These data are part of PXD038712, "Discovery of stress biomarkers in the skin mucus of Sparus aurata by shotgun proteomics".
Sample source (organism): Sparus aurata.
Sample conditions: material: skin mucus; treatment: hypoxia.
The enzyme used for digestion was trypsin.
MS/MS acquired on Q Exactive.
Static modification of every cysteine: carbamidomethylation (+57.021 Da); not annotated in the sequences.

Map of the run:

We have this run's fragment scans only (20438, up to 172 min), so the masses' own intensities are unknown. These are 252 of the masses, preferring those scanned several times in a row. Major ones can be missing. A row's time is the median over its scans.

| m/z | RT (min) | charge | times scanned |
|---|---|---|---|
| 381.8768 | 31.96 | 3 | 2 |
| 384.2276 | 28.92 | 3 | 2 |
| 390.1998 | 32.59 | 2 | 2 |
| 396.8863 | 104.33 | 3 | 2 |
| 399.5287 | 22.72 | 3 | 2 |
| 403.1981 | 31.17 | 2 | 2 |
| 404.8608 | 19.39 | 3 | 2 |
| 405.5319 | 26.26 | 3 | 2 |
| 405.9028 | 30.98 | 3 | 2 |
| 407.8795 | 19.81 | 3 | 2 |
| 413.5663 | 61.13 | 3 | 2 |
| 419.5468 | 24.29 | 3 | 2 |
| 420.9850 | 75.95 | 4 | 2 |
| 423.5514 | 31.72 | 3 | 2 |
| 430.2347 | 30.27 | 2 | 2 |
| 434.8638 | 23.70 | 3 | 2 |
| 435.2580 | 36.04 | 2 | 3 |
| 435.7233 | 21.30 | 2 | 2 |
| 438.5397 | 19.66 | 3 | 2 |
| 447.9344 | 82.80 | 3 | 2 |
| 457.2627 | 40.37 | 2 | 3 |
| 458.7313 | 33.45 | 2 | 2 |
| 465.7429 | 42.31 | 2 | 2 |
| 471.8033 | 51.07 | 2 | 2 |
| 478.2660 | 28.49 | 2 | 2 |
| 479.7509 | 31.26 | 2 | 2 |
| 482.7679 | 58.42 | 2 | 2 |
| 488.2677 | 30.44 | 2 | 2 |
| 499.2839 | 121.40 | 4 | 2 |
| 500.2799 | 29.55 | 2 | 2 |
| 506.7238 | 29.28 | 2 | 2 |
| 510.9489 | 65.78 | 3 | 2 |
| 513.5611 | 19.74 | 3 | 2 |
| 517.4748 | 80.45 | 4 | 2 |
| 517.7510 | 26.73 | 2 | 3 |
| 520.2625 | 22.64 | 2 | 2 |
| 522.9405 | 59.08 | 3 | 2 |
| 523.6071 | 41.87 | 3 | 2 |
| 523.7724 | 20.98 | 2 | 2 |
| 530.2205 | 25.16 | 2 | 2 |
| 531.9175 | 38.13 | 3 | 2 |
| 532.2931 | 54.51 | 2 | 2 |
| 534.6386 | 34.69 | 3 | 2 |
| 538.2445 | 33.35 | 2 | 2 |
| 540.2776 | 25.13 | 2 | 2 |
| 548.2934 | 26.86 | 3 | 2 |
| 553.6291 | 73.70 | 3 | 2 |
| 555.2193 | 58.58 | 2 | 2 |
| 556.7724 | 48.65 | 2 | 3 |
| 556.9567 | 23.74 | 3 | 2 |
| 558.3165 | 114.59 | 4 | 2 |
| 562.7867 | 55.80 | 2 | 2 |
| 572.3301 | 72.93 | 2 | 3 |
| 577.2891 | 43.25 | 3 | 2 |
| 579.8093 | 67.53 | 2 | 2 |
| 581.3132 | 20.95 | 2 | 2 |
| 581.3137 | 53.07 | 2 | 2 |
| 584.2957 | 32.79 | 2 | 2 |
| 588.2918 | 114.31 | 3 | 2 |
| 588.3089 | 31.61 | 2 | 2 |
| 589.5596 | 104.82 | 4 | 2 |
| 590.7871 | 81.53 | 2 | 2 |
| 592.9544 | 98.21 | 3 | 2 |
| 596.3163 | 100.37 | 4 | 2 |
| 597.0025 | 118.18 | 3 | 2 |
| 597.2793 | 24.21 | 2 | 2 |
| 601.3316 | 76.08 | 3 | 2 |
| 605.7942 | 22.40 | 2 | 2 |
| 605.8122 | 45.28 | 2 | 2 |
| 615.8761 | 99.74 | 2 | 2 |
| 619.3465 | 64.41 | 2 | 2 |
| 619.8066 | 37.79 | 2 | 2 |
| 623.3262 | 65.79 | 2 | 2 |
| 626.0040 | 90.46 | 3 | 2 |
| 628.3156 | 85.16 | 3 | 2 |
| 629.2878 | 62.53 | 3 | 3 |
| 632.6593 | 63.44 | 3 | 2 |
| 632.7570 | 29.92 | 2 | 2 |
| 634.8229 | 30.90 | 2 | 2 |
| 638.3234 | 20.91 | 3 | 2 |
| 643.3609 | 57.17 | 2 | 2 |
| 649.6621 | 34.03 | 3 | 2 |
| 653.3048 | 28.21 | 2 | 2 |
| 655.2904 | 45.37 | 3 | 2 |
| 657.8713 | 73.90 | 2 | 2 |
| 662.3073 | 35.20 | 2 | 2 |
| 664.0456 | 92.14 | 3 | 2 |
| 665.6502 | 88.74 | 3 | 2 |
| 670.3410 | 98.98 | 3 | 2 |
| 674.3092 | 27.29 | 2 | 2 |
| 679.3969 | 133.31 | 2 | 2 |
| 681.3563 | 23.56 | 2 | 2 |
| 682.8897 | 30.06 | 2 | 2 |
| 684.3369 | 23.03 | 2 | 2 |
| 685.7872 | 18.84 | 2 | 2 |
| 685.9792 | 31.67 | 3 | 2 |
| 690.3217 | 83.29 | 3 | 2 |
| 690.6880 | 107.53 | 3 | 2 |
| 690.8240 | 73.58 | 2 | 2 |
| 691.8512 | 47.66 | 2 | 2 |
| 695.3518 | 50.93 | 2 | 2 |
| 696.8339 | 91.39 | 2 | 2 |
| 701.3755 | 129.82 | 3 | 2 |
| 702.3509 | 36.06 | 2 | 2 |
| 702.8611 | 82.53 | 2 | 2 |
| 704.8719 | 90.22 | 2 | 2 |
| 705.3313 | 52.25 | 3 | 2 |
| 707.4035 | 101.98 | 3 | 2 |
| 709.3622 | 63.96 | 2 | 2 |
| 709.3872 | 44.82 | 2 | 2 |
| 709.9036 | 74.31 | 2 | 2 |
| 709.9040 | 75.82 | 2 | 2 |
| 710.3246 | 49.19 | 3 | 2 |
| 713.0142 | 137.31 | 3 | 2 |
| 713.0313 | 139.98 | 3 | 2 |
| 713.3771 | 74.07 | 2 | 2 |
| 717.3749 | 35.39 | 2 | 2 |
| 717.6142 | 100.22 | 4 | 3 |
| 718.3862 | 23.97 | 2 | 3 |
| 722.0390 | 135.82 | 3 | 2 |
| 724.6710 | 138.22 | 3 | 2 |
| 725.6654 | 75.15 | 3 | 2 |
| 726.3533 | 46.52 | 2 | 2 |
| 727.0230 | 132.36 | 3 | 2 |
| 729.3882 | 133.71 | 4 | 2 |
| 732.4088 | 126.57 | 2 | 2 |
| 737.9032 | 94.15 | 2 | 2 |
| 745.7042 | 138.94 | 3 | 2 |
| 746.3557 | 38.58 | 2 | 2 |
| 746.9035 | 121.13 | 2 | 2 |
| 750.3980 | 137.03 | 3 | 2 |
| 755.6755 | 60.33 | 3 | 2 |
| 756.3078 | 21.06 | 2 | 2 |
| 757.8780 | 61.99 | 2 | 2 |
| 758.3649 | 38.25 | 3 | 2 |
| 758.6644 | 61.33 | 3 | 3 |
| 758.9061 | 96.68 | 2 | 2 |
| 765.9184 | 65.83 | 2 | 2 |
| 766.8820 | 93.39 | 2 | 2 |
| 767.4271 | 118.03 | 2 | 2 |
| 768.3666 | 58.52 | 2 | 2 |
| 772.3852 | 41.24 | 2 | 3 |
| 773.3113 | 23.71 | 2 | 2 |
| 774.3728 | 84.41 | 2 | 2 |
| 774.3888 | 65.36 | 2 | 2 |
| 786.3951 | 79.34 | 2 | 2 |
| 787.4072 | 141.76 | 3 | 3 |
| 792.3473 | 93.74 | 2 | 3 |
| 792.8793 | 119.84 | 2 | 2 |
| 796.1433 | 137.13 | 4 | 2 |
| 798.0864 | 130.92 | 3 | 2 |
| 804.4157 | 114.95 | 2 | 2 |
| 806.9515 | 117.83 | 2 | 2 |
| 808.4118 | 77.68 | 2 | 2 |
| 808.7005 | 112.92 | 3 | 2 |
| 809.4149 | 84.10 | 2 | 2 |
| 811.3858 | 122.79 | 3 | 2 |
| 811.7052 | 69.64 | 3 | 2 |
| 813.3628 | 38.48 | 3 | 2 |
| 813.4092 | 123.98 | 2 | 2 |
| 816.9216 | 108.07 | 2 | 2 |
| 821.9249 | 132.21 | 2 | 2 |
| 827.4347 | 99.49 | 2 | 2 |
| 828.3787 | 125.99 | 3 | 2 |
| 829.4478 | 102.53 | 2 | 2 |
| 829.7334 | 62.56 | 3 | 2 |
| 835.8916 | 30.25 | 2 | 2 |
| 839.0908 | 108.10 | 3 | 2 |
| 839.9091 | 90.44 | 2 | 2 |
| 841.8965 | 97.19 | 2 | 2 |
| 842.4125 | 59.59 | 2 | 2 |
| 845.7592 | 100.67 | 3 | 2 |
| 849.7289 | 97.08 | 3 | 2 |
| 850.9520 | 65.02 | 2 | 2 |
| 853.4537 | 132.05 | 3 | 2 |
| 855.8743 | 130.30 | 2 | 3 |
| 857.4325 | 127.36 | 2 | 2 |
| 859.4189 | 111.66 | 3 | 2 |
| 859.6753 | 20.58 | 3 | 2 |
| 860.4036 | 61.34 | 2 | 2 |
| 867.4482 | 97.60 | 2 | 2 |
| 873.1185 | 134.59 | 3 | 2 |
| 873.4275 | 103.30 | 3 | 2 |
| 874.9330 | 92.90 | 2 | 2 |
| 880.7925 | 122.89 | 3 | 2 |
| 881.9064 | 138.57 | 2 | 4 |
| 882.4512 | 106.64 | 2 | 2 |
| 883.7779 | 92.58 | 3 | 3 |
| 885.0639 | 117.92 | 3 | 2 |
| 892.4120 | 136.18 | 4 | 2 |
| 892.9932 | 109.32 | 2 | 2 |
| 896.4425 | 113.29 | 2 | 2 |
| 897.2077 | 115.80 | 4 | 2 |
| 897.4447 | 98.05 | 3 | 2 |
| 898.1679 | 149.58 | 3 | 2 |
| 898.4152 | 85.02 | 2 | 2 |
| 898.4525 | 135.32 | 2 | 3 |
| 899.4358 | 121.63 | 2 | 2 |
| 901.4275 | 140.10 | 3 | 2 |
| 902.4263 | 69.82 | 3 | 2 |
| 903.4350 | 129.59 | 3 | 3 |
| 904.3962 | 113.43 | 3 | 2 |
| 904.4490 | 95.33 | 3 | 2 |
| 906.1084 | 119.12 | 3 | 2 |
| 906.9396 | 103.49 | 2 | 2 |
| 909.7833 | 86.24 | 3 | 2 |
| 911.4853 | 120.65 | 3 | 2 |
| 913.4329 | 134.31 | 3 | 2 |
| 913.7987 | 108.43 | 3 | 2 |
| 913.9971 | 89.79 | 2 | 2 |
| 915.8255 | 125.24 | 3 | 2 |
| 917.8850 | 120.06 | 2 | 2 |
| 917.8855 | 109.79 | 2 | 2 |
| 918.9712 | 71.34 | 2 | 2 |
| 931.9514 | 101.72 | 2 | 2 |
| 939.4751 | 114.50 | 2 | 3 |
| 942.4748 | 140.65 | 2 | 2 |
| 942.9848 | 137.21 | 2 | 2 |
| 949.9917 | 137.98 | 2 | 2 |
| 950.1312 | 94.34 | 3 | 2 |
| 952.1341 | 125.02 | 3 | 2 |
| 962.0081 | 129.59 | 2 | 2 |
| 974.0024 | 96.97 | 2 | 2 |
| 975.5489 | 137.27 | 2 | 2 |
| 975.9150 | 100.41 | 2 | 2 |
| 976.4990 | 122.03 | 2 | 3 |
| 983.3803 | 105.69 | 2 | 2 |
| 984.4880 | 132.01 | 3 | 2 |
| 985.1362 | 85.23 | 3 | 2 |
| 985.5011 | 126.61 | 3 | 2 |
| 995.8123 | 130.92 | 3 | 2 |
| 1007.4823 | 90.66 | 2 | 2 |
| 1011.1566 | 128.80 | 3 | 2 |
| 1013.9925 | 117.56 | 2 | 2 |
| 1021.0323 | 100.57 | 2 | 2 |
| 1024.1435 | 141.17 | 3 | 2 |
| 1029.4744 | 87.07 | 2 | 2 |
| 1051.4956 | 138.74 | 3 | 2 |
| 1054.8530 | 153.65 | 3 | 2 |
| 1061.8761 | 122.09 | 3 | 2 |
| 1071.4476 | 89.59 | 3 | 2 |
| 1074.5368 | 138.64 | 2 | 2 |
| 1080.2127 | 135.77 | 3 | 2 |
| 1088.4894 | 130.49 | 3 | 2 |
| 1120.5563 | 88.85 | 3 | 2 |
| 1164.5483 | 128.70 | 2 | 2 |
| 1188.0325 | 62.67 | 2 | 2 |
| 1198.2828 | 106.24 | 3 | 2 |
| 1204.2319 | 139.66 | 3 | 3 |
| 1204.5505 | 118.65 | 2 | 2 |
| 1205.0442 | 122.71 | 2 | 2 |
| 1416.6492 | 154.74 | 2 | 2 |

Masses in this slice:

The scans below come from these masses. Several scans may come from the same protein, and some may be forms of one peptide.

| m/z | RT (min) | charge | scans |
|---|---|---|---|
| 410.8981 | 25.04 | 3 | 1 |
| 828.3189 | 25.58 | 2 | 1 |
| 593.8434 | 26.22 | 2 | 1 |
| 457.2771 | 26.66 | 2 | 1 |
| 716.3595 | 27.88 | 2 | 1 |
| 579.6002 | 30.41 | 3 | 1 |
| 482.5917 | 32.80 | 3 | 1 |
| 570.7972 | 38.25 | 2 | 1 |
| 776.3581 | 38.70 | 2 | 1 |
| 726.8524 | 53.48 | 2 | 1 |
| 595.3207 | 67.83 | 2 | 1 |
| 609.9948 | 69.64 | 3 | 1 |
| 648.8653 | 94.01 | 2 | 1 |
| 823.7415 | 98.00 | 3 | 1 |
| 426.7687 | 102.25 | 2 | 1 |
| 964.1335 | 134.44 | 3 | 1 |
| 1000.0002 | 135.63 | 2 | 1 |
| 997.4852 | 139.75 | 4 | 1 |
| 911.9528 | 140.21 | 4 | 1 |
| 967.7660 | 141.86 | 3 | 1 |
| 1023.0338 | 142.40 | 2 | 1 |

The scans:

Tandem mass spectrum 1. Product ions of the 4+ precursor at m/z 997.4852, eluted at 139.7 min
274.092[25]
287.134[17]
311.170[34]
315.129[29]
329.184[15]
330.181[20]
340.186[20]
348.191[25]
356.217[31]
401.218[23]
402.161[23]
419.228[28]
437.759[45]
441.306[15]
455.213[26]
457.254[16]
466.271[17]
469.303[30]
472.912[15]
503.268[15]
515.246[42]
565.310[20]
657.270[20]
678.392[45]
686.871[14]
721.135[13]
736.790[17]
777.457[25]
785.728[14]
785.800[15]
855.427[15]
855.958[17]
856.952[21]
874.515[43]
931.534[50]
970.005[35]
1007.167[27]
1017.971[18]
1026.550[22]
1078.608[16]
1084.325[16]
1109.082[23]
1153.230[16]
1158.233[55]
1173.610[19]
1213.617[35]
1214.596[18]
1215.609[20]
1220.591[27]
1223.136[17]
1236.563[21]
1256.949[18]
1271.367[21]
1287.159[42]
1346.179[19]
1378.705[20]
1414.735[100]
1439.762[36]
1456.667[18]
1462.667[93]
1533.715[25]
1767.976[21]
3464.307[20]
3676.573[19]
Peptide: LSQADPELDSDKDETGAYLIDRDPTYFGPVLNYLR - 0.90
From: Potassium channel tetramerization domain containing 5 (KCTD5, A0A671W5T2)
Explained peaks:
274.092[25] "none"
287.134[17] "int SQA"
311.170[34] "b3-H2O"
315.129[29] "int QAD"
329.184[15] "b3"
330.181[20] "none"
340.186[20] "int PEL"
348.191[25] "int AYL"
356.217[31] "none"
401.218[23] "int FGPV"
402.161[23] "int SQAD"
419.228[28] "none"
437.759[45] "y7++"
441.306[15] "none"
455.213[26] "int DPEL"
457.254[16] "none"
466.271[17] "y8++"
469.303[30] "none"
472.912[15] "none"
503.268[15] "none"
515.246[42] "b5"
565.310[20] "y4"
657.270[20] "int PELDSD"
678.392[45] "y5"
686.871[14] "none"
721.135[13] "none"
736.790[17] "none"
777.457[25] "y6"
785.728[14] "none"
785.800[15] "none"
855.427[15] "none"
855.958[17] "y14++"
856.952[21] "none"
874.515[43] "y7"
931.534[50] "y8"
970.005[35] "y16++"
1007.167[27] "none"
1017.971[18] "none"
1026.550[22] "y17++"
1078.608[16] "y9"
1084.325[16] "none"
1109.082[23] "none"
1153.230[16] "none"
1158.233[55] "y30+++"
1173.610[19] "none"
1213.617[35] "y21-H2O++"
1214.596[18] "none"
1215.609[20] "none"
1220.591[27] "none"
1223.136[17] "none"
1236.563[21] "none"
1256.949[18] "none"
1271.367[21] "none"
1287.159[42] "y22++"
1346.179[19] "none"
1378.705[20] "none"
1414.735[100] "none"
1439.762[36] "y12"
1456.667[18] "none"
1462.667[93] "none"
1533.715[25] "none"
1767.976[21] "none"
3464.307[20] "none"
3676.573[19] "none"

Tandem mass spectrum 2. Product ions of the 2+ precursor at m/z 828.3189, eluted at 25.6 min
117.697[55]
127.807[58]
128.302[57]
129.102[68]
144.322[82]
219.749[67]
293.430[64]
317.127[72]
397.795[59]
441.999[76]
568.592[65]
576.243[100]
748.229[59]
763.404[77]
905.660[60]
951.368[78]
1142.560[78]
Peptide: CGVCEVCQSPDCGK - 0.60; something else - 0.40
From: DNA (cytosine-5)-methyltransferase (DNMT1, A0A671WWL9), if the peptide is right
Explained peaks:
117.697[55] "none"
127.807[58] "none"
128.302[57] "none"
129.102[68] "y1-H2O"
144.322[82] "none"
219.749[67] "none"
293.430[64] "none"
317.127[72] "b3"
397.795[59] "none"
441.999[76] "none"
568.592[65] "none"
576.243[100] "y5"
748.229[59] "none"
763.404[77] "none"
905.660[60] "none"
951.368[78] "y8"
1142.560[78] "none"

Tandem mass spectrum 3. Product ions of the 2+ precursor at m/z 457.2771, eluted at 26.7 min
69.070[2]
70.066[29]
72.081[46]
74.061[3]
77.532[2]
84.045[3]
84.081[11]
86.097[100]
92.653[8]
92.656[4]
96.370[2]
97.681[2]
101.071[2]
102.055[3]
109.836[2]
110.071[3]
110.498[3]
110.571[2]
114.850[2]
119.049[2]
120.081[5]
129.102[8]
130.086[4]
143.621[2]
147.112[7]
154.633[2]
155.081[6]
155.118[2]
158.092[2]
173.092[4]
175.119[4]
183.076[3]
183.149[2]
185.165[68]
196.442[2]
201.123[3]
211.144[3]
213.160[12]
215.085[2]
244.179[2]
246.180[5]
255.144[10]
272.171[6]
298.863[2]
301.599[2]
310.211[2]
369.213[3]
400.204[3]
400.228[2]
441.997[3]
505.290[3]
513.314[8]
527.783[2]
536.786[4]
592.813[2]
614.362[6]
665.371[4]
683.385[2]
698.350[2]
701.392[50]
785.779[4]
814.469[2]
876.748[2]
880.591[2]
Peptide: VISTIQPR - 0.99
From: Envoplakin-like (LOC115575925, A0A671TZM8)
Explained peaks:
69.070[2] "none"
70.066[29] "imm. P"
72.081[46] "imm. V"
74.061[3] "imm. T"
77.532[2] "none"
84.045[3] "imm. Q-NH3"
84.081[11] "none"
86.097[100] "imm. L/I"
92.653[8] "none"
92.656[4] "none"
96.370[2] "none"
97.681[2] "none"
101.071[2] "imm. Q"
102.055[3] "none"
109.836[2] "none"
110.071[3] "none"
110.498[3] "none"
110.571[2] "none"
114.850[2] "none"
119.049[2] "none"
120.081[5] "none"
129.102[8] "none"
130.086[4] "none"
143.621[2] "none"
147.112[7] "none"
154.633[2] "none"
155.081[6] "none"
155.118[2] "none"
158.092[2] "y1-NH3"
173.092[4] "none"
175.119[4] "y1"
183.076[3] "none"
183.149[2] "none"
185.165[68] "a2"
196.442[2] "none"
201.123[3] "int IS"
211.144[3] "none"
213.160[12] "b2"
215.085[2] "none"
244.179[2] "none"
246.180[5] "none"
255.144[10] "y2-NH3"
272.171[6] "y2"
298.863[2] "none"
301.599[2] "none"
310.211[2] "none"
369.213[3] "none"
400.204[3] "none"
400.228[2] "y3"
441.997[3] "none"
505.290[3] "none"
513.314[8] "y4"
527.783[2] "none"
536.786[4] "none"
592.813[2] "none"
614.362[6] "y5"
665.371[4] "none"
683.385[2] "y6-H2O"
698.350[2] "none"
701.392[50] "y6"
785.779[4] "none"
814.469[2] "y7"
876.748[2] "none"
880.591[2] "none"

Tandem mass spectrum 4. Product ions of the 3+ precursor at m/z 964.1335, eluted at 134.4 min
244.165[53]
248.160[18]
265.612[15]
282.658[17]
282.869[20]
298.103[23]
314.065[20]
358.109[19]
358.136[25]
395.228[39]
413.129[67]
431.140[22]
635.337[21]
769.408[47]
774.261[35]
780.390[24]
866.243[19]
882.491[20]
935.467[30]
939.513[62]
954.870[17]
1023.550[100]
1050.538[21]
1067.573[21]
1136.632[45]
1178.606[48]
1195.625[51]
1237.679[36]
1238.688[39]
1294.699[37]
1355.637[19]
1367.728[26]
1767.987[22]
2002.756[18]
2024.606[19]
Peptide: FKTEEEAFAWNNEVQQGLSSSIFTK - 0.90
From: aldehyde dehydrogenase (NAD(+)) (ALDH7A1, A0A671URL5)
Explained peaks:
244.165[53] "none"
248.160[18] "y2"
265.612[15] "none"
282.658[17] "none"
282.869[20] "none"
298.103[23] "none"
314.065[20] "none"
358.109[19] "none"
358.136[25] "int NNE"
395.228[39] "y3"
413.129[67] "none"
431.140[22] "none"
635.337[21] "none"
769.408[47] "y7"
774.261[35] "none"
780.390[24] "none"
866.243[19] "none"
882.491[20] "y8"
935.467[30] "none"
939.513[62] "y9"
954.870[17] "none"
1023.550[100] "none"
1050.538[21] "y10-NH3"
1067.573[21] "y10"
1136.632[45] "none"
1178.606[48] "y11-NH3"
1195.625[51] "y11"
1237.679[36] "none"
1238.688[39] "none"
1294.699[37] "y12"
1355.637[19] "none"
1367.728[26] "none"
1767.987[22] "none"
2002.756[18] "none"
2024.606[19] "none"

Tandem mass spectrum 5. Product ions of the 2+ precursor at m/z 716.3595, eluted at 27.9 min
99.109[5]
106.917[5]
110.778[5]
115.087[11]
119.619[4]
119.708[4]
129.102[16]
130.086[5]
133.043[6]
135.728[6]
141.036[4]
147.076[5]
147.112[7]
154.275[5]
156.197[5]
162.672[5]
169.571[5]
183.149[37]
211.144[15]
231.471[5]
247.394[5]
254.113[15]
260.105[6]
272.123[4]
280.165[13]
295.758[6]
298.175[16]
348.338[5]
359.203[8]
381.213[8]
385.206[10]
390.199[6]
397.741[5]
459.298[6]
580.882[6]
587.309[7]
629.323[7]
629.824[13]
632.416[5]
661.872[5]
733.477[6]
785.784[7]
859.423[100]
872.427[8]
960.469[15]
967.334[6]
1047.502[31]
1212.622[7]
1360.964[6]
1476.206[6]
Peptide: EAALQNTISNENK - 0.90
From: G patch domain-containing protein 11 (GPATCH11, A0A671VIR7)
Explained peaks:
99.109[5] "none"
106.917[5] "none"
110.778[5] "none"
115.087[11] "none"
119.619[4] "none"
119.708[4] "none"
129.102[16] "y1-H2O"
130.086[5] "y1-NH3"
133.043[6] "none"
135.728[6] "none"
141.036[4] "none"
147.076[5] "none"
147.112[7] "y1"
154.275[5] "none"
156.197[5] "none"
162.672[5] "none"
169.571[5] "none"
183.149[37] "none"
211.144[15] "none"
231.471[5] "none"
247.394[5] "none"
254.113[15] "b3-H2O"
260.105[6] "none"
272.123[4] "b3"
280.165[13] "none"
295.758[6] "none"
298.175[16] "none"
348.338[5] "none"
359.203[8] "none"
381.213[8] "none"
385.206[10] "b4"
390.199[6] "y3"
397.741[5] "none"
459.298[6] "none"
580.882[6] "none"
587.309[7] "none"
629.323[7] "none"
629.824[13] "none"
632.416[5] "none"
661.872[5] "none"
733.477[6] "none"
785.784[7] "none"
859.423[100] "none"
872.427[8] "none"
960.469[15] "none"
967.334[6] "none"
1047.502[31] "y9"
1212.622[7] "none"
1360.964[6] "none"
1476.206[6] "none"

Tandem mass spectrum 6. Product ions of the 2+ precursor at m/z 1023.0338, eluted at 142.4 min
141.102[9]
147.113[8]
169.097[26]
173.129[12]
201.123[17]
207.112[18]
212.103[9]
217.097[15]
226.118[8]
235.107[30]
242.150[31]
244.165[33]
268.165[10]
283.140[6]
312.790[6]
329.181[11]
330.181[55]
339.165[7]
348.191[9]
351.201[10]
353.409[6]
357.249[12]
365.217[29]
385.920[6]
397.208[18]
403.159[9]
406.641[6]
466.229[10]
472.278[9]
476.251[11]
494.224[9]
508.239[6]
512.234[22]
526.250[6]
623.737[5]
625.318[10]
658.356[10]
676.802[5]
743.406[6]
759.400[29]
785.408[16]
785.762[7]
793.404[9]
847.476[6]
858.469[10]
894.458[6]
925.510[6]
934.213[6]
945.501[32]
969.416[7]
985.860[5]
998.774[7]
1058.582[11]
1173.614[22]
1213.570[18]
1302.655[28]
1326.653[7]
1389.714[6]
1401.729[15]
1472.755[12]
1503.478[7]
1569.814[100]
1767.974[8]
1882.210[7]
Peptide: FSLQPAVEDISVTWDLPK - 0.99
From: von Willebrand factor A domain-containing protein 5A-like (LOC115566878, A0A671W736)
Explained peaks:
141.102[9] "int PA-CO"
147.113[8] "y1"
169.097[26] "int PA"
173.129[12] "int SL-CO"
201.123[17] "int SL"
207.112[18] "a2"
212.103[9] "none"
217.097[15] "b2-H2O"
226.118[8] "int QP"
235.107[30] "b2"
242.150[31] "int LQ"
244.165[33] "y2"
268.165[10] "int PAV"
283.140[6] "none"
312.790[6] "none"
329.181[11] "int SLQ"
330.181[55] "b3-H2O"
339.165[7] "none"
348.191[9] "b3"
351.201[10] "none"
353.409[6] "none"
357.249[12] "y3"
365.217[29] "none"
385.920[6] "none"
397.208[18] "int PAVE"
403.159[9] "int TWD"
406.641[6] "none"
466.229[10] "none"
472.278[9] "y4"
476.251[11] "b4"
494.224[9] "none"
508.239[6] "none"
512.234[22] "int PAVED"
526.250[6] "none"
623.737[5] "none"
625.318[10] "int PAVEDI"
658.356[10] "y5"
676.802[5] "none"
743.406[6] "b7"
759.400[29] "y6"
785.408[16] "y14++"
785.762[7] "none"
793.404[9] "none"
847.476[6] "none"
858.469[10] "y7"
894.458[6] "none"
925.510[6] "none"
934.213[6] "none"
945.501[32] "y8"
969.416[7] "none"
985.860[5] "none"
998.774[7] "none"
1058.582[11] "y9"
1173.614[22] "y10"
1213.570[18] "none"
1302.655[28] "y11"
1326.653[7] "none"
1389.714[6] "none"
1401.729[15] "y12"
1472.755[12] "y13"
1503.478[7] "none"
1569.814[100] "y14"
1767.974[8] "none"
1882.210[7] "none"

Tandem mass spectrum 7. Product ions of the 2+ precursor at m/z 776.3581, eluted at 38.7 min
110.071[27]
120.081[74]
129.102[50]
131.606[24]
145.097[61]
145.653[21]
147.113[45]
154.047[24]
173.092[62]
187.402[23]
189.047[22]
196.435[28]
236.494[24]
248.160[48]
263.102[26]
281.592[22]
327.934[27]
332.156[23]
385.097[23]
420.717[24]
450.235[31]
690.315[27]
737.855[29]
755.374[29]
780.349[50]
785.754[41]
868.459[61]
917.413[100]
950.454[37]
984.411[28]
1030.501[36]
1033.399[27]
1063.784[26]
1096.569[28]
Peptide: TAFDSIHNSEAMTK - 0.99
From: Apolipoprotein C-I (A0A2R2UL18)
Explained peaks:
110.071[27] "imm. H"
120.081[74] "imm. F"
129.102[50] "y1-H2O"
131.606[24] "none"
145.097[61] "a2"
145.653[21] "none"
147.113[45] "y1"
154.047[24] "none"
173.092[62] "b2"
187.402[23] "none"
189.047[22] "none"
196.435[28] "none"
236.494[24] "none"
248.160[48] "y2"
263.102[26] "int FD"
281.592[22] "none"
327.934[27] "none"
332.156[23] "none"
385.097[23] "none"
420.717[24] "none"
450.235[31] "y4"
690.315[27] "y12++"
737.855[29] "none"
755.374[29] "none"
780.349[50] "y7"
785.754[41] "none"
868.459[61] "none"
917.413[100] "y8"
950.454[37] "none"
984.411[28] "none"
1030.501[36] "y9"
1033.399[27] "none"
1063.784[26] "none"
1096.569[28] "none"

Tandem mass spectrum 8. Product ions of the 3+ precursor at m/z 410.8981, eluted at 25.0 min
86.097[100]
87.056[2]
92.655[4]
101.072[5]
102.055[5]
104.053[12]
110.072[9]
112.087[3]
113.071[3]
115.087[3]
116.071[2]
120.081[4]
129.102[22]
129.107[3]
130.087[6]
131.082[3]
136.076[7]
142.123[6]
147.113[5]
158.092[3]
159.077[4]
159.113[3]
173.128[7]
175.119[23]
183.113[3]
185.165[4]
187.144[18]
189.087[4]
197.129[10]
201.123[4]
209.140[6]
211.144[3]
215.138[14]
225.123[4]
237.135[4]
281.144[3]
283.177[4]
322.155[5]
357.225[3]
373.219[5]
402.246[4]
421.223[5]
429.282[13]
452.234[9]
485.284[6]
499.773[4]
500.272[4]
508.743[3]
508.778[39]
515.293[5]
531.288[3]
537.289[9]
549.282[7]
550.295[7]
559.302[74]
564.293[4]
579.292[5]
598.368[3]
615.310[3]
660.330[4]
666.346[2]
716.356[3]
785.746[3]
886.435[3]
Peptide: ITLSREEVQR - 0.99
From: Myosin-10-like (myh14, A0A671X426)
Explained peaks:
86.097[100] "imm. L/I"
87.056[2] "none"
92.655[4] "none"
101.072[5] "imm. Q"
102.055[5] "imm. E"
104.053[12] "none"
110.072[9] "none"
112.087[3] "imm. R-NH3"
113.071[3] "none"
115.087[3] "none"
116.071[2] "none"
120.081[4] "none"
129.102[22] "none"
129.107[3] "none"
130.087[6] "none"
131.082[3] "none"
136.076[7] "none"
142.123[6] "none"
147.113[5] "none"
158.092[3] "y1-NH3"
159.077[4] "none"
159.113[3] "none"
173.128[7] "int LS-CO"
175.119[23] "y1"
183.113[3] "int LS-H2O"
185.165[4] "none"
187.144[18] "a2"
189.087[4] "none"
197.129[10] "b2-H2O"
201.123[4] "int LS"
209.140[6] "none"
211.144[3] "none"
215.138[14] "b2"
225.123[4] "none"
237.135[4] "none"
281.144[3] "none"
283.177[4] "none"
322.155[5] "y5-NH3++"
357.225[3] "int LSR"
373.219[5] "none"
402.246[4] "y3"
421.223[5] "none"
429.282[13] "none"
452.234[9] "y7++"
485.284[6] "none"
499.773[4] "y8-H2O++"
500.272[4] "y8-H2O++ 13C"
508.743[3] "none"
508.778[39] "y8++"
515.293[5] "none"
531.288[3] "y4"
537.289[9] "none"
549.282[7] "none"
550.295[7] "y9-H2O++"
559.302[74] "y9++"
564.293[4] "none"
579.292[5] "none"
598.368[3] "none"
615.310[3] "none"
660.330[4] "y5"
666.346[2] "none"
716.356[3] "none"
785.746[3] "none"
886.435[3] "y7-NH3"

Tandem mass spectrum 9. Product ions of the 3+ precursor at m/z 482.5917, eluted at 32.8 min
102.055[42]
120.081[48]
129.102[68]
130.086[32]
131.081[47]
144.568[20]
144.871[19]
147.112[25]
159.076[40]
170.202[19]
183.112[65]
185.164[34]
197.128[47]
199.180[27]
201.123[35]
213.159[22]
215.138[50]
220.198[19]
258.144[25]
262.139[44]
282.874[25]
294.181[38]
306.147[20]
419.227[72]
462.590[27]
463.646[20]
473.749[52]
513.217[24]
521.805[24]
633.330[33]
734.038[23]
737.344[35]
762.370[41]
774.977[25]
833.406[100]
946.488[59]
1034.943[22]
Peptide: TVADIQGGDVKTNK - 0.85; something else - 0.15
From: Xin actin binding repeat containing 2 (XIRP2, A0A671YCX2)
Explained peaks:
102.055[42] "none"
120.081[48] "none"
129.102[68] "y1-H2O"
130.086[32] "y1-NH3"
131.081[47] "y2++"
144.568[20] "none"
144.871[19] "none"
147.112[25] "y1"
159.076[40] "none"
170.202[19] "none"
183.112[65] "b2-H2O"
185.164[34] "none"
197.128[47] "none"
199.180[27] "none"
201.123[35] "b2"
213.159[22] "none"
215.138[50] "none"
220.198[19] "none"
258.144[25] "none"
262.139[44] "none"
282.874[25] "none"
294.181[38] "none"
306.147[20] "none"
419.227[72] "none"
462.590[27] "none"
463.646[20] "none"
473.749[52] "y9++"
513.217[24] "none"
521.805[24] "none"
633.330[33] "none"
734.038[23] "none"
737.344[35] "none"
762.370[41] "none"
774.977[25] "none"
833.406[100] "none"
946.488[59] "y9"
1034.943[22] "none"

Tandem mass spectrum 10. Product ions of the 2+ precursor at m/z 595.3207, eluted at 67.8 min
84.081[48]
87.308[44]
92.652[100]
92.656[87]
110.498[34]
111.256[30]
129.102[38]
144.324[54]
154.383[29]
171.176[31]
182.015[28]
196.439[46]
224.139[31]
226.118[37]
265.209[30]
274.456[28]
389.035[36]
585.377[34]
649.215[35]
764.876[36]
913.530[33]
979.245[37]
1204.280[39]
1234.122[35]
Peptide: unknown

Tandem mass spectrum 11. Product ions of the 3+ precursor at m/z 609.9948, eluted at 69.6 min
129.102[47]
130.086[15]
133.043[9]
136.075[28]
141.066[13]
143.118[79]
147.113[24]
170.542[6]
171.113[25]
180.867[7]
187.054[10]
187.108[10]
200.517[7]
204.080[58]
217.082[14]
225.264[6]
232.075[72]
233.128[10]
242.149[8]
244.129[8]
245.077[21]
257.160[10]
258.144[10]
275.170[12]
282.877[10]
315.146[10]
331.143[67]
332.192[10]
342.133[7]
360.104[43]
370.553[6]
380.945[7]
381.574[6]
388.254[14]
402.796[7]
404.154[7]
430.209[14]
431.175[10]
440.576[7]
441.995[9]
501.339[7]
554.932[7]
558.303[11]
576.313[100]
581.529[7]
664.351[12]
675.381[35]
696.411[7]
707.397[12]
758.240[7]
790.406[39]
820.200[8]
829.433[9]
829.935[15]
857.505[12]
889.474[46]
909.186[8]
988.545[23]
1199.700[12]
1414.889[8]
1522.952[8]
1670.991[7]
Peptide: AVDEDVVDKDQILLQK - 0.99
From: Zgc:63587 (zgc:63587, A0A671TJX2)
Explained peaks:
129.102[47] "y1-H2O"
130.086[15] "y1-NH3"
133.043[9] "none"
136.075[28] "none"
141.066[13] "none"
143.118[79] "a2"
147.113[24] "y1"
170.542[6] "none"
171.113[25] "b2"
180.867[7] "none"
187.054[10] "none"
187.108[10] "none"
200.517[7] "none"
204.080[58] "none"
217.082[14] "none"
225.264[6] "none"
232.075[72] "none"
233.128[10] "none"
242.149[8] "none"
244.129[8] "none"
245.077[21] "none"
257.160[10] "y2-H2O"
258.144[10] "a3"
275.170[12] "y2"
282.877[10] "none"
315.146[10] "none"
331.143[67] "none"
332.192[10] "none"
342.133[7] "none"
360.104[43] "int DED"
370.553[6] "none"
380.945[7] "none"
381.574[6] "none"
388.254[14] "y3"
402.796[7] "none"
404.154[7] "none"
430.209[14] "none"
431.175[10] "none"
440.576[7] "none"
441.995[9] "none"
501.339[7] "y4"
554.932[7] "none"
558.303[11] "none"
576.313[100] "none"
581.529[7] "none"
664.351[12] "none"
675.381[35] "none"
696.411[7] "none"
707.397[12] "y12++"
758.240[7] "none"
790.406[39] "none"
820.200[8] "none"
829.433[9] "y14++"
829.935[15] "y14++ 13C"
857.505[12] "y7"
889.474[46] "none"
909.186[8] "none"
988.545[23] "none"
1199.700[12] "y10"
1414.889[8] "none"
1522.952[8] "none"
1670.991[7] "none"

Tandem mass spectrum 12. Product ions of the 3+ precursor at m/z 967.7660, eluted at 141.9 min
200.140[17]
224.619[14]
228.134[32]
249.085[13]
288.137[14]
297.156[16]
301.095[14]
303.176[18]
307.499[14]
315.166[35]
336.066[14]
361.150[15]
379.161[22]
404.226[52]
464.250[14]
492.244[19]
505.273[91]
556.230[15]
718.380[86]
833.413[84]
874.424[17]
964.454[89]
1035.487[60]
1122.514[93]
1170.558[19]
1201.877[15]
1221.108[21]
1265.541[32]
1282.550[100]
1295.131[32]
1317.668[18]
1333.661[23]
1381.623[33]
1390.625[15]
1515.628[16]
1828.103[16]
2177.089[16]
Peptide: YTNLSYIGEGAYGMVCSAMDNVTTQR - 0.90
From: Mitogen-activated protein kinase (MAPK3, A0A671UCI2)
Explained peaks:
200.140[17] "int NL-CO"
224.619[14] "none"
228.134[32] "int NL"
249.085[13] "none"
288.137[14] "int GMV"
297.156[16] "int NLS-H2O"
301.095[14] "none"
303.176[18] "y2"
307.499[14] "none"
315.166[35] "int NLS"
336.066[14] "none"
361.150[15] "b3-H2O"
379.161[22] "b3"
404.226[52] "y3"
464.250[14] "a4"
492.244[19] "b4"
505.273[91] "y4"
556.230[15] "none"
718.380[86] "y6"
833.413[84] "y7"
874.424[17] "none"
964.454[89] "y8"
1035.487[60] "y9"
1122.514[93] "y10"
1170.558[19] "none"
1201.877[15] "none"
1221.108[21] "none"
1265.541[32] "y11-NH3"
1282.550[100] "y11"
1295.131[32] "none"
1317.668[18] "none"
1333.661[23] "none"
1381.623[33] "y12"
1390.625[15] "none"
1515.628[16] "none"
1828.103[16] "none"
2177.089[16] "none"

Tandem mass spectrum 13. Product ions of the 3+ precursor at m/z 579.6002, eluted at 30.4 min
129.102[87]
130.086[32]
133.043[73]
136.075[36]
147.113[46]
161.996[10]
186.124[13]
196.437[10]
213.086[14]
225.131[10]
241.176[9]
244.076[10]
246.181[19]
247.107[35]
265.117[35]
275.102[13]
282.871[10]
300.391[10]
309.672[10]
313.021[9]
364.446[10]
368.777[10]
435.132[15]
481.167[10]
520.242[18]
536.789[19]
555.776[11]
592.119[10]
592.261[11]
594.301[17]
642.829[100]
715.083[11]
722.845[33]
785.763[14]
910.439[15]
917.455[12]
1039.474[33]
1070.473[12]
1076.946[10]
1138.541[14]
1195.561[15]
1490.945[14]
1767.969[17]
Peptide: EYCPDIQRQGDEVK - 0.90
From: Envoplakin-like (LOC115575925, A0A671TZM8)
Explained peaks:
129.102[87] "y1-H2O"
130.086[32] "y1-NH3"
133.043[73] "imm. C(cam)"
136.075[36] "imm. Y"
147.113[46] "y1"
161.996[10] "none"
186.124[13] "none"
196.437[10] "none"
213.086[14] "none"
225.131[10] "none"
241.176[9] "none"
244.076[10] "none"
246.181[19] "y2"
247.107[35] "none"
265.117[35] "a2"
275.102[13] "b2-H2O"
282.871[10] "none"
300.391[10] "none"
309.672[10] "none"
313.021[9] "none"
364.446[10] "none"
368.777[10] "none"
435.132[15] "b3-H2O"
481.167[10] "none"
520.242[18] "none"
536.789[19] "y9++"
555.776[11] "none"
592.119[10] "none"
592.261[11] "none"
594.301[17] "y10++"
642.829[100] "y11++"
715.083[11] "none"
722.845[33] "y12++"
785.763[14] "none"
910.439[15] "none"
917.455[12] "none"
1039.474[33] "none"
1070.473[12] "none"
1076.946[10] "none"
1138.541[14] "none"
1195.561[15] "none"
1490.945[14] "none"
1767.969[17] "none"

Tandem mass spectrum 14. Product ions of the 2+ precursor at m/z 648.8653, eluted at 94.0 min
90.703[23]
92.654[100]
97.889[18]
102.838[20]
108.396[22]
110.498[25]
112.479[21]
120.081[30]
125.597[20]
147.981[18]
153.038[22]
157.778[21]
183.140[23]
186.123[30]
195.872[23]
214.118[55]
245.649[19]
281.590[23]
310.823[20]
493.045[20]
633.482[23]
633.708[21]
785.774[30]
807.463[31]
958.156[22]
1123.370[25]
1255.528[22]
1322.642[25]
Peptide: NVLYPSISIYK - 0.60; something else - 0.40
From: SH3 domain-containing YSC84-like protein 1 (sh3yl1, A0A671UBM9), if the peptide is right
Explained peaks:
90.703[23] "none"
92.654[100] "none"
97.889[18] "none"
102.838[20] "none"
108.396[22] "none"
110.498[25] "none"
112.479[21] "none"
120.081[30] "none"
125.597[20] "none"
147.981[18] "none"
153.038[22] "none"
157.778[21] "none"
183.140[23] "none"
186.123[30] "a2"
195.872[23] "none"
214.118[55] "b2"
245.649[19] "none"
281.590[23] "none"
310.823[20] "none"
493.045[20] "none"
633.482[23] "none"
633.708[21] "none"
785.774[30] "none"
807.463[31] "y7"
958.156[22] "none"
1123.370[25] "none"
1255.528[22] "none"
1322.642[25] "none"

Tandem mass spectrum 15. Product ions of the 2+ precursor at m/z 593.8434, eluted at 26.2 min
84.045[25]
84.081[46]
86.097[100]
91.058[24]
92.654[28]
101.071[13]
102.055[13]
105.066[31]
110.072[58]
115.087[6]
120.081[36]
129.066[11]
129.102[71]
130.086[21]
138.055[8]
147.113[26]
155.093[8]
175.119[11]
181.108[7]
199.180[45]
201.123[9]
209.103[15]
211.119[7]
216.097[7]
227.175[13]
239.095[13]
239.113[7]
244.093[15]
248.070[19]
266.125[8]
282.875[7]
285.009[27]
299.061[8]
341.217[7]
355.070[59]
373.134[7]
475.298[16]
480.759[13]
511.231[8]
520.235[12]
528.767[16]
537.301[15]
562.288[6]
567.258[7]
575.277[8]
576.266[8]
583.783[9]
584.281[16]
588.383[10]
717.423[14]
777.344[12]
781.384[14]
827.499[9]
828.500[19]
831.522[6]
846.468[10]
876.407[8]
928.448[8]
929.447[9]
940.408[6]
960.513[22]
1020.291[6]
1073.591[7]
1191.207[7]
Peptide: ILNEEITARK - 0.99
From: Envoplakin-like (LOC115575925, A0A671TZM8)
Explained peaks:
84.045[25] "imm. E-H2O"
84.081[46] "imm. K-NH3"
86.097[100] "imm. L/I"
91.058[24] "none"
92.654[28] "none"
101.071[13] "none"
102.055[13] "imm. E"
105.066[31] "none"
110.072[58] "none"
115.087[6] "none"
120.081[36] "none"
129.066[11] "none"
129.102[71] "y1-H2O"
130.086[21] "y1-NH3"
138.055[8] "none"
147.113[26] "y1"
155.093[8] "none"
175.119[11] "none"
181.108[7] "none"
199.180[45] "a2"
201.123[9] "none"
209.103[15] "none"
211.119[7] "none"
216.097[7] "none"
227.175[13] "b2"
239.095[13] "none"
239.113[7] "none"
244.093[15] "none"
248.070[19] "none"
266.125[8] "none"
282.875[7] "none"
285.009[27] "none"
299.061[8] "none"
341.217[7] "b3"
355.070[59] "none"
373.134[7] "int NEE"
475.298[16] "y4"
480.759[13] "y8++"
511.231[8] "none"
520.235[12] "none"
528.767[16] "none"
537.301[15] "y9++"
562.288[6] "none"
567.258[7] "none"
575.277[8] "none"
576.266[8] "none"
583.783[9] "none"
584.281[16] "none"
588.383[10] "y5"
717.423[14] "y6"
777.344[12] "none"
781.384[14] "none"
827.499[9] "none"
828.500[19] "none"
831.522[6] "none"
846.468[10] "y7"
876.407[8] "none"
928.448[8] "none"
929.447[9] "none"
940.408[6] "none"
960.513[22] "y8"
1020.291[6] "none"
1073.591[7] "y9"
1191.207[7] "none"

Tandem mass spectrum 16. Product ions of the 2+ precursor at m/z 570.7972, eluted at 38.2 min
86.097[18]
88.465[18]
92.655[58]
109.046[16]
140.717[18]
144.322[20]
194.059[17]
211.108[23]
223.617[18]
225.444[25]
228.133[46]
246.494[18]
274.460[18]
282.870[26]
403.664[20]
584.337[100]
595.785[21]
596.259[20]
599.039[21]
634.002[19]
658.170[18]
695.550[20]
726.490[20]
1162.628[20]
Peptide: no peptide assigned

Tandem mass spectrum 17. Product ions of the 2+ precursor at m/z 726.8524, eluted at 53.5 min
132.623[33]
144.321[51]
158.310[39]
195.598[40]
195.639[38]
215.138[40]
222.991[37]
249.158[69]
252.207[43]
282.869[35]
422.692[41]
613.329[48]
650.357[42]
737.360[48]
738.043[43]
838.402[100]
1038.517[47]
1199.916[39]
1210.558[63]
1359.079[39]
Peptide: LEGDSLTAEYQAR - 0.90
From: Aldose 1-epimerase (GALM, A0A671WL13)
Explained peaks:
132.623[33] "none"
144.321[51] "none"
158.310[39] "none"
195.598[40] "none"
195.639[38] "none"
215.138[40] "a2"
222.991[37] "none"
249.158[69] "none"
252.207[43] "none"
282.869[35] "none"
422.692[41] "none"
613.329[48] "none"
650.357[42] "none"
737.360[48] "y6"
738.043[43] "none"
838.402[100] "y7"
1038.517[47] "y9"
1199.916[39] "none"
1210.558[63] "y11"
1359.079[39] "none"

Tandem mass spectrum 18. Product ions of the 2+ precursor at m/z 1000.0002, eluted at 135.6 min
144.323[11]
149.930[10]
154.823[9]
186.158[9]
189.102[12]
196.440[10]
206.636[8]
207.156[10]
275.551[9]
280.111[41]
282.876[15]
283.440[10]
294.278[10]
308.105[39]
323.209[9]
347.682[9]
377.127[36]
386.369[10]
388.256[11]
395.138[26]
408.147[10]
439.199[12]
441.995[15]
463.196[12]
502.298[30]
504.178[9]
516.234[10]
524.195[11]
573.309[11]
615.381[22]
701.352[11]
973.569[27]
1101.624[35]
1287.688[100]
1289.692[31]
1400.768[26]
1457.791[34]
Peptide: CFSFGIGEGASSALINGLAK - 0.99
From: von Willebrand factor A domain-containing protein 5A-like (LOC115566878, A0A671W736)
Explained peaks:
144.323[11] "none"
149.930[10] "none"
154.823[9] "none"
186.158[9] "none"
189.102[12] "none"
196.440[10] "none"
206.636[8] "none"
207.156[10] "none"
275.551[9] "none"
280.111[41] "a2"
282.876[15] "none"
283.440[10] "none"
294.278[10] "none"
308.105[39] "b2"
323.209[9] "none"
347.682[9] "none"
377.127[36] "b3-H2O"
386.369[10] "none"
388.256[11] "y4"
395.138[26] "b3"
408.147[10] "none"
439.199[12] "int FSFG"
441.995[15] "none"
463.196[12] "none"
502.298[30] "y5"
504.178[9] "none"
516.234[10] "none"
524.195[11] "b4-H2O"
573.309[11] "none"
615.381[22] "y6"
701.352[11] "none"
973.569[27] "y10"
1101.624[35] "y12"
1287.688[100] "y14"
1289.692[31] "none"
1400.768[26] "y15"
1457.791[34] "y16"

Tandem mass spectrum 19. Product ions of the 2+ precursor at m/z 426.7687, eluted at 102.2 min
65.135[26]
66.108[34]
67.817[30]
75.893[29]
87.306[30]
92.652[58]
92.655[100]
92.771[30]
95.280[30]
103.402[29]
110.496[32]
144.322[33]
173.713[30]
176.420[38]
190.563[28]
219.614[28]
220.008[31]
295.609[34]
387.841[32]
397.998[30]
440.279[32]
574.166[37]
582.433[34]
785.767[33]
Peptide: QGKVVPPK - 0.60; something else - 0.40
From: Integrin, alpha 11a (ITGA11, A0A671V8V5), if the peptide is right
Explained peaks:
65.135[26] "none"
66.108[34] "none"
67.817[30] "none"
75.893[29] "none"
87.306[30] "none"
92.652[58] "none"
92.655[100] "none"
92.771[30] "none"
95.280[30] "none"
103.402[29] "none"
110.496[32] "none"
144.322[33] "none"
173.713[30] "none"
176.420[38] "none"
190.563[28] "none"
219.614[28] "none"
220.008[31] "none"
295.609[34] "none"
387.841[32] "none"
397.998[30] "none"
440.279[32] "y4"
574.166[37] "none"
582.433[34] "none"
785.767[33] "none"

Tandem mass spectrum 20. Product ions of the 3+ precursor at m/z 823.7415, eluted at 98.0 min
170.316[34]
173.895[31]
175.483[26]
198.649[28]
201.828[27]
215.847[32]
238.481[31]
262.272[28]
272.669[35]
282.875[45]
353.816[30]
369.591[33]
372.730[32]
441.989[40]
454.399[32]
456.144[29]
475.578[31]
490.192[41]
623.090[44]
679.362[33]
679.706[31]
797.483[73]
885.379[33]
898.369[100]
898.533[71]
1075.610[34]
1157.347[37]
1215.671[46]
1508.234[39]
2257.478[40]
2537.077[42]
Peptide: LRLTVVDTPGYGDAINSQDCFK - 0.60; something else - 0.40
From: Zgc:63587 (zgc:63587, A0A671TJX2), if the peptide is right
Explained peaks:
170.316[34] "none"
173.895[31] "none"
175.483[26] "none"
198.649[28] "none"
201.828[27] "none"
215.847[32] "none"
238.481[31] "none"
262.272[28] "none"
272.669[35] "none"
282.875[45] "none"
353.816[30] "none"
369.591[33] "none"
372.730[32] "none"
441.989[40] "none"
454.399[32] "none"
456.144[29] "none"
475.578[31] "none"
490.192[41] "int PGYGD"
623.090[44] "none"
679.362[33] "none"
679.706[31] "none"
797.483[73] "b7"
885.379[33] "y16-H2O++"
898.369[100] "y7"
898.533[71] "b8"
1075.610[34] "none"
1157.347[37] "none"
1215.671[46] "b11"
1508.234[39] "none"
2257.478[40] "none"
2537.077[42] "none"

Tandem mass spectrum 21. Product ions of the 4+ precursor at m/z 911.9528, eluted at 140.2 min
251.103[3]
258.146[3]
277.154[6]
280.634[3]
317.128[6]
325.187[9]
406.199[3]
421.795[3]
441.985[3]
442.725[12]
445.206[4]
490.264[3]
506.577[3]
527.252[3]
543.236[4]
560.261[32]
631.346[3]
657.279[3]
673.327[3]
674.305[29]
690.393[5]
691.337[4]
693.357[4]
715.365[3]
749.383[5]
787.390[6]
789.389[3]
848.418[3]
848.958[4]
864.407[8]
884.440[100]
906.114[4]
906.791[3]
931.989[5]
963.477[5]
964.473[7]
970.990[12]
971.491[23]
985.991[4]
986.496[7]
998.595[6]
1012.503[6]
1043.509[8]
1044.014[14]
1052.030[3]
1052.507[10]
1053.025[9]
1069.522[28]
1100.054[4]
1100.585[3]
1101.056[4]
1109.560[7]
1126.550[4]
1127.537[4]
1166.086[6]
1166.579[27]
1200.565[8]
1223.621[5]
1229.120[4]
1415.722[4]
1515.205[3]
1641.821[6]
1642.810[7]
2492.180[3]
Peptide: VFN(deam)GSGKPIDRGPSVLAEDYLDIMGQPINPQCR - 0.35; something else - 0.65
From: Vacuolar proton pump subunit B (atp6v1ba, A0A671UXZ1), if the peptide is right
Explained peaks:
251.103[3] "none"
258.146[3] "none"
277.154[6] "int YL"
280.634[3] "y4++"
317.128[6] "int MGQ"
325.187[9] "int PIN"
406.199[3] "none"
421.795[3] "none"
441.985[3] "none"
442.725[12] "y7++"
445.206[4] "none"
490.264[3] "none"
506.577[3] "none"
527.252[3] "none"
543.236[4] "y4-NH3"
560.261[32] "y4"
631.346[3] "none"
657.279[3] "y5-NH3"
673.327[3] "b7-H2O"
674.305[29] "y5"
690.393[5] "none"
691.337[4] "b7"
693.357[4] "none"
715.365[3] "none"
749.383[5] "none"
787.390[6] "y6"
789.389[3] "none"
848.418[3] "none"
848.958[4] "b17++"
864.407[8] "none"
884.440[100] "y7"
906.114[4] "none"
906.791[3] "none"
931.989[5] "none"
963.477[5] "none"
964.473[7] "none"
970.990[12] "b19++"
971.491[23] "b19++ 13C"
985.991[4] "none"
986.496[7] "none"
998.595[6] "none"
1012.503[6] "y8"
1043.509[8] "b20-H2O++"
1044.014[14] "b20-NH3++"
1052.030[3] "none"
1052.507[10] "none"
1053.025[9] "none"
1069.522[28] "y9"
1100.054[4] "b21-H2O++"
1100.585[3] "none"
1101.056[4] "none"
1109.560[7] "none"
1126.550[4] "none"
1127.537[4] "none"
1166.086[6] "none"
1166.579[27] "b22++"
1200.565[8] "y10"
1223.621[5] "none"
1229.120[4] "none"
1415.722[4] "none"
1515.205[3] "none"
1641.821[6] "none"
1642.810[7] "none"
2492.180[3] "none"

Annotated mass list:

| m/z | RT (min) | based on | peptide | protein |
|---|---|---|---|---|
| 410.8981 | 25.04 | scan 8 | ITLSREEVQR | myh14 |
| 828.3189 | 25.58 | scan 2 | CGVCEVCQSPDCGK (uncertain) | DNMT1, if the peptide is right |
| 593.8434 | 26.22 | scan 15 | ILNEEITARK | Envoplakin-like (A0A671TZM8) |
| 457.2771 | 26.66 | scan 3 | VISTIQPR | Envoplakin-like (A0A671TZM8) |
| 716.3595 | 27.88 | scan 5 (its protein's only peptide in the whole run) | EAALQNTISNENK | GPATCH11 (rests on one peptide) |
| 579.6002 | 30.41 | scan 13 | EYCPDIQRQGDEVK | Envoplakin-like (A0A671TZM8) |
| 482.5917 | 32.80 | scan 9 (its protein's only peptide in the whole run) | TVADIQGGDVKTNK | XIRP2 (rests on one peptide) |
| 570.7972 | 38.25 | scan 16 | unknown | - |
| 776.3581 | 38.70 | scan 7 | TAFDSIHNSEAMTK | Apolipoprotein C-I (A0A2R2UL18) |
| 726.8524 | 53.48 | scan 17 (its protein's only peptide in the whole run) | LEGDSLTAEYQAR | GALM (rests on one peptide) |
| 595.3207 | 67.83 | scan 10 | unknown | - |
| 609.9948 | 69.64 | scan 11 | AVDEDVVDKDQILLQK | Zgc:63587 (A0A671TJX2) |
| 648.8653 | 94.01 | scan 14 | NVLYPSISIYK (uncertain) | sh3yl1, if the peptide is right |
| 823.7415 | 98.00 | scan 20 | LRLTVVDTPGYGDAINSQDCFK (uncertain) | Zgc:63587 (A0A671TJX2), if the peptide is right |
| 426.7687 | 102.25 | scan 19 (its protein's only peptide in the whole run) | QGKVVPPK (uncertain) | ITGA11, if the peptide is right (rests on one peptide) |
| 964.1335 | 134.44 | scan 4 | FKTEEEAFAWNNEVQQGLSSSIFTK | ALDH7A1 |
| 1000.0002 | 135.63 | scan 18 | CFSFGIGEGASSALINGLAK | von Willebrand factor A domain-containing protein 5A-like (A0A671W736) |
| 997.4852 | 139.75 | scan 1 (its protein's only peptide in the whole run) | LSQADPELDSDKDETGAYLIDRDPTYFGPVLNYLR | KCTD5 (rests on one peptide) |
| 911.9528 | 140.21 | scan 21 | VFN(deam)GSGKPIDRGPSVLAEDYLDIMGQPINPQCR (only a guess) | atp6v1ba, if the peptide is right |
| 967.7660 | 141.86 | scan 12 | YTNLSYIGEGAYGMVCSAMDNVTTQR | MAPK3 |
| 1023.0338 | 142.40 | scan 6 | FSLQPAVEDISVTWDLPK | von Willebrand factor A domain-containing protein 5A-like (A0A671W736) |

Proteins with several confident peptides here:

- Scans 3, 13 and 15: 3 peptides of Envoplakin-like (LOC115575925, A0A671TZM8). These scans cover residues 386-399, 805-812 and 1073-1082 of its 1709 residues.
- Scans 6 and 18: 2 peptides of von Willebrand factor A domain-containing protein 5A-like (LOC115566878, A0A671W736). These scans cover residues 414-433 and 458-475 of its 758 residues.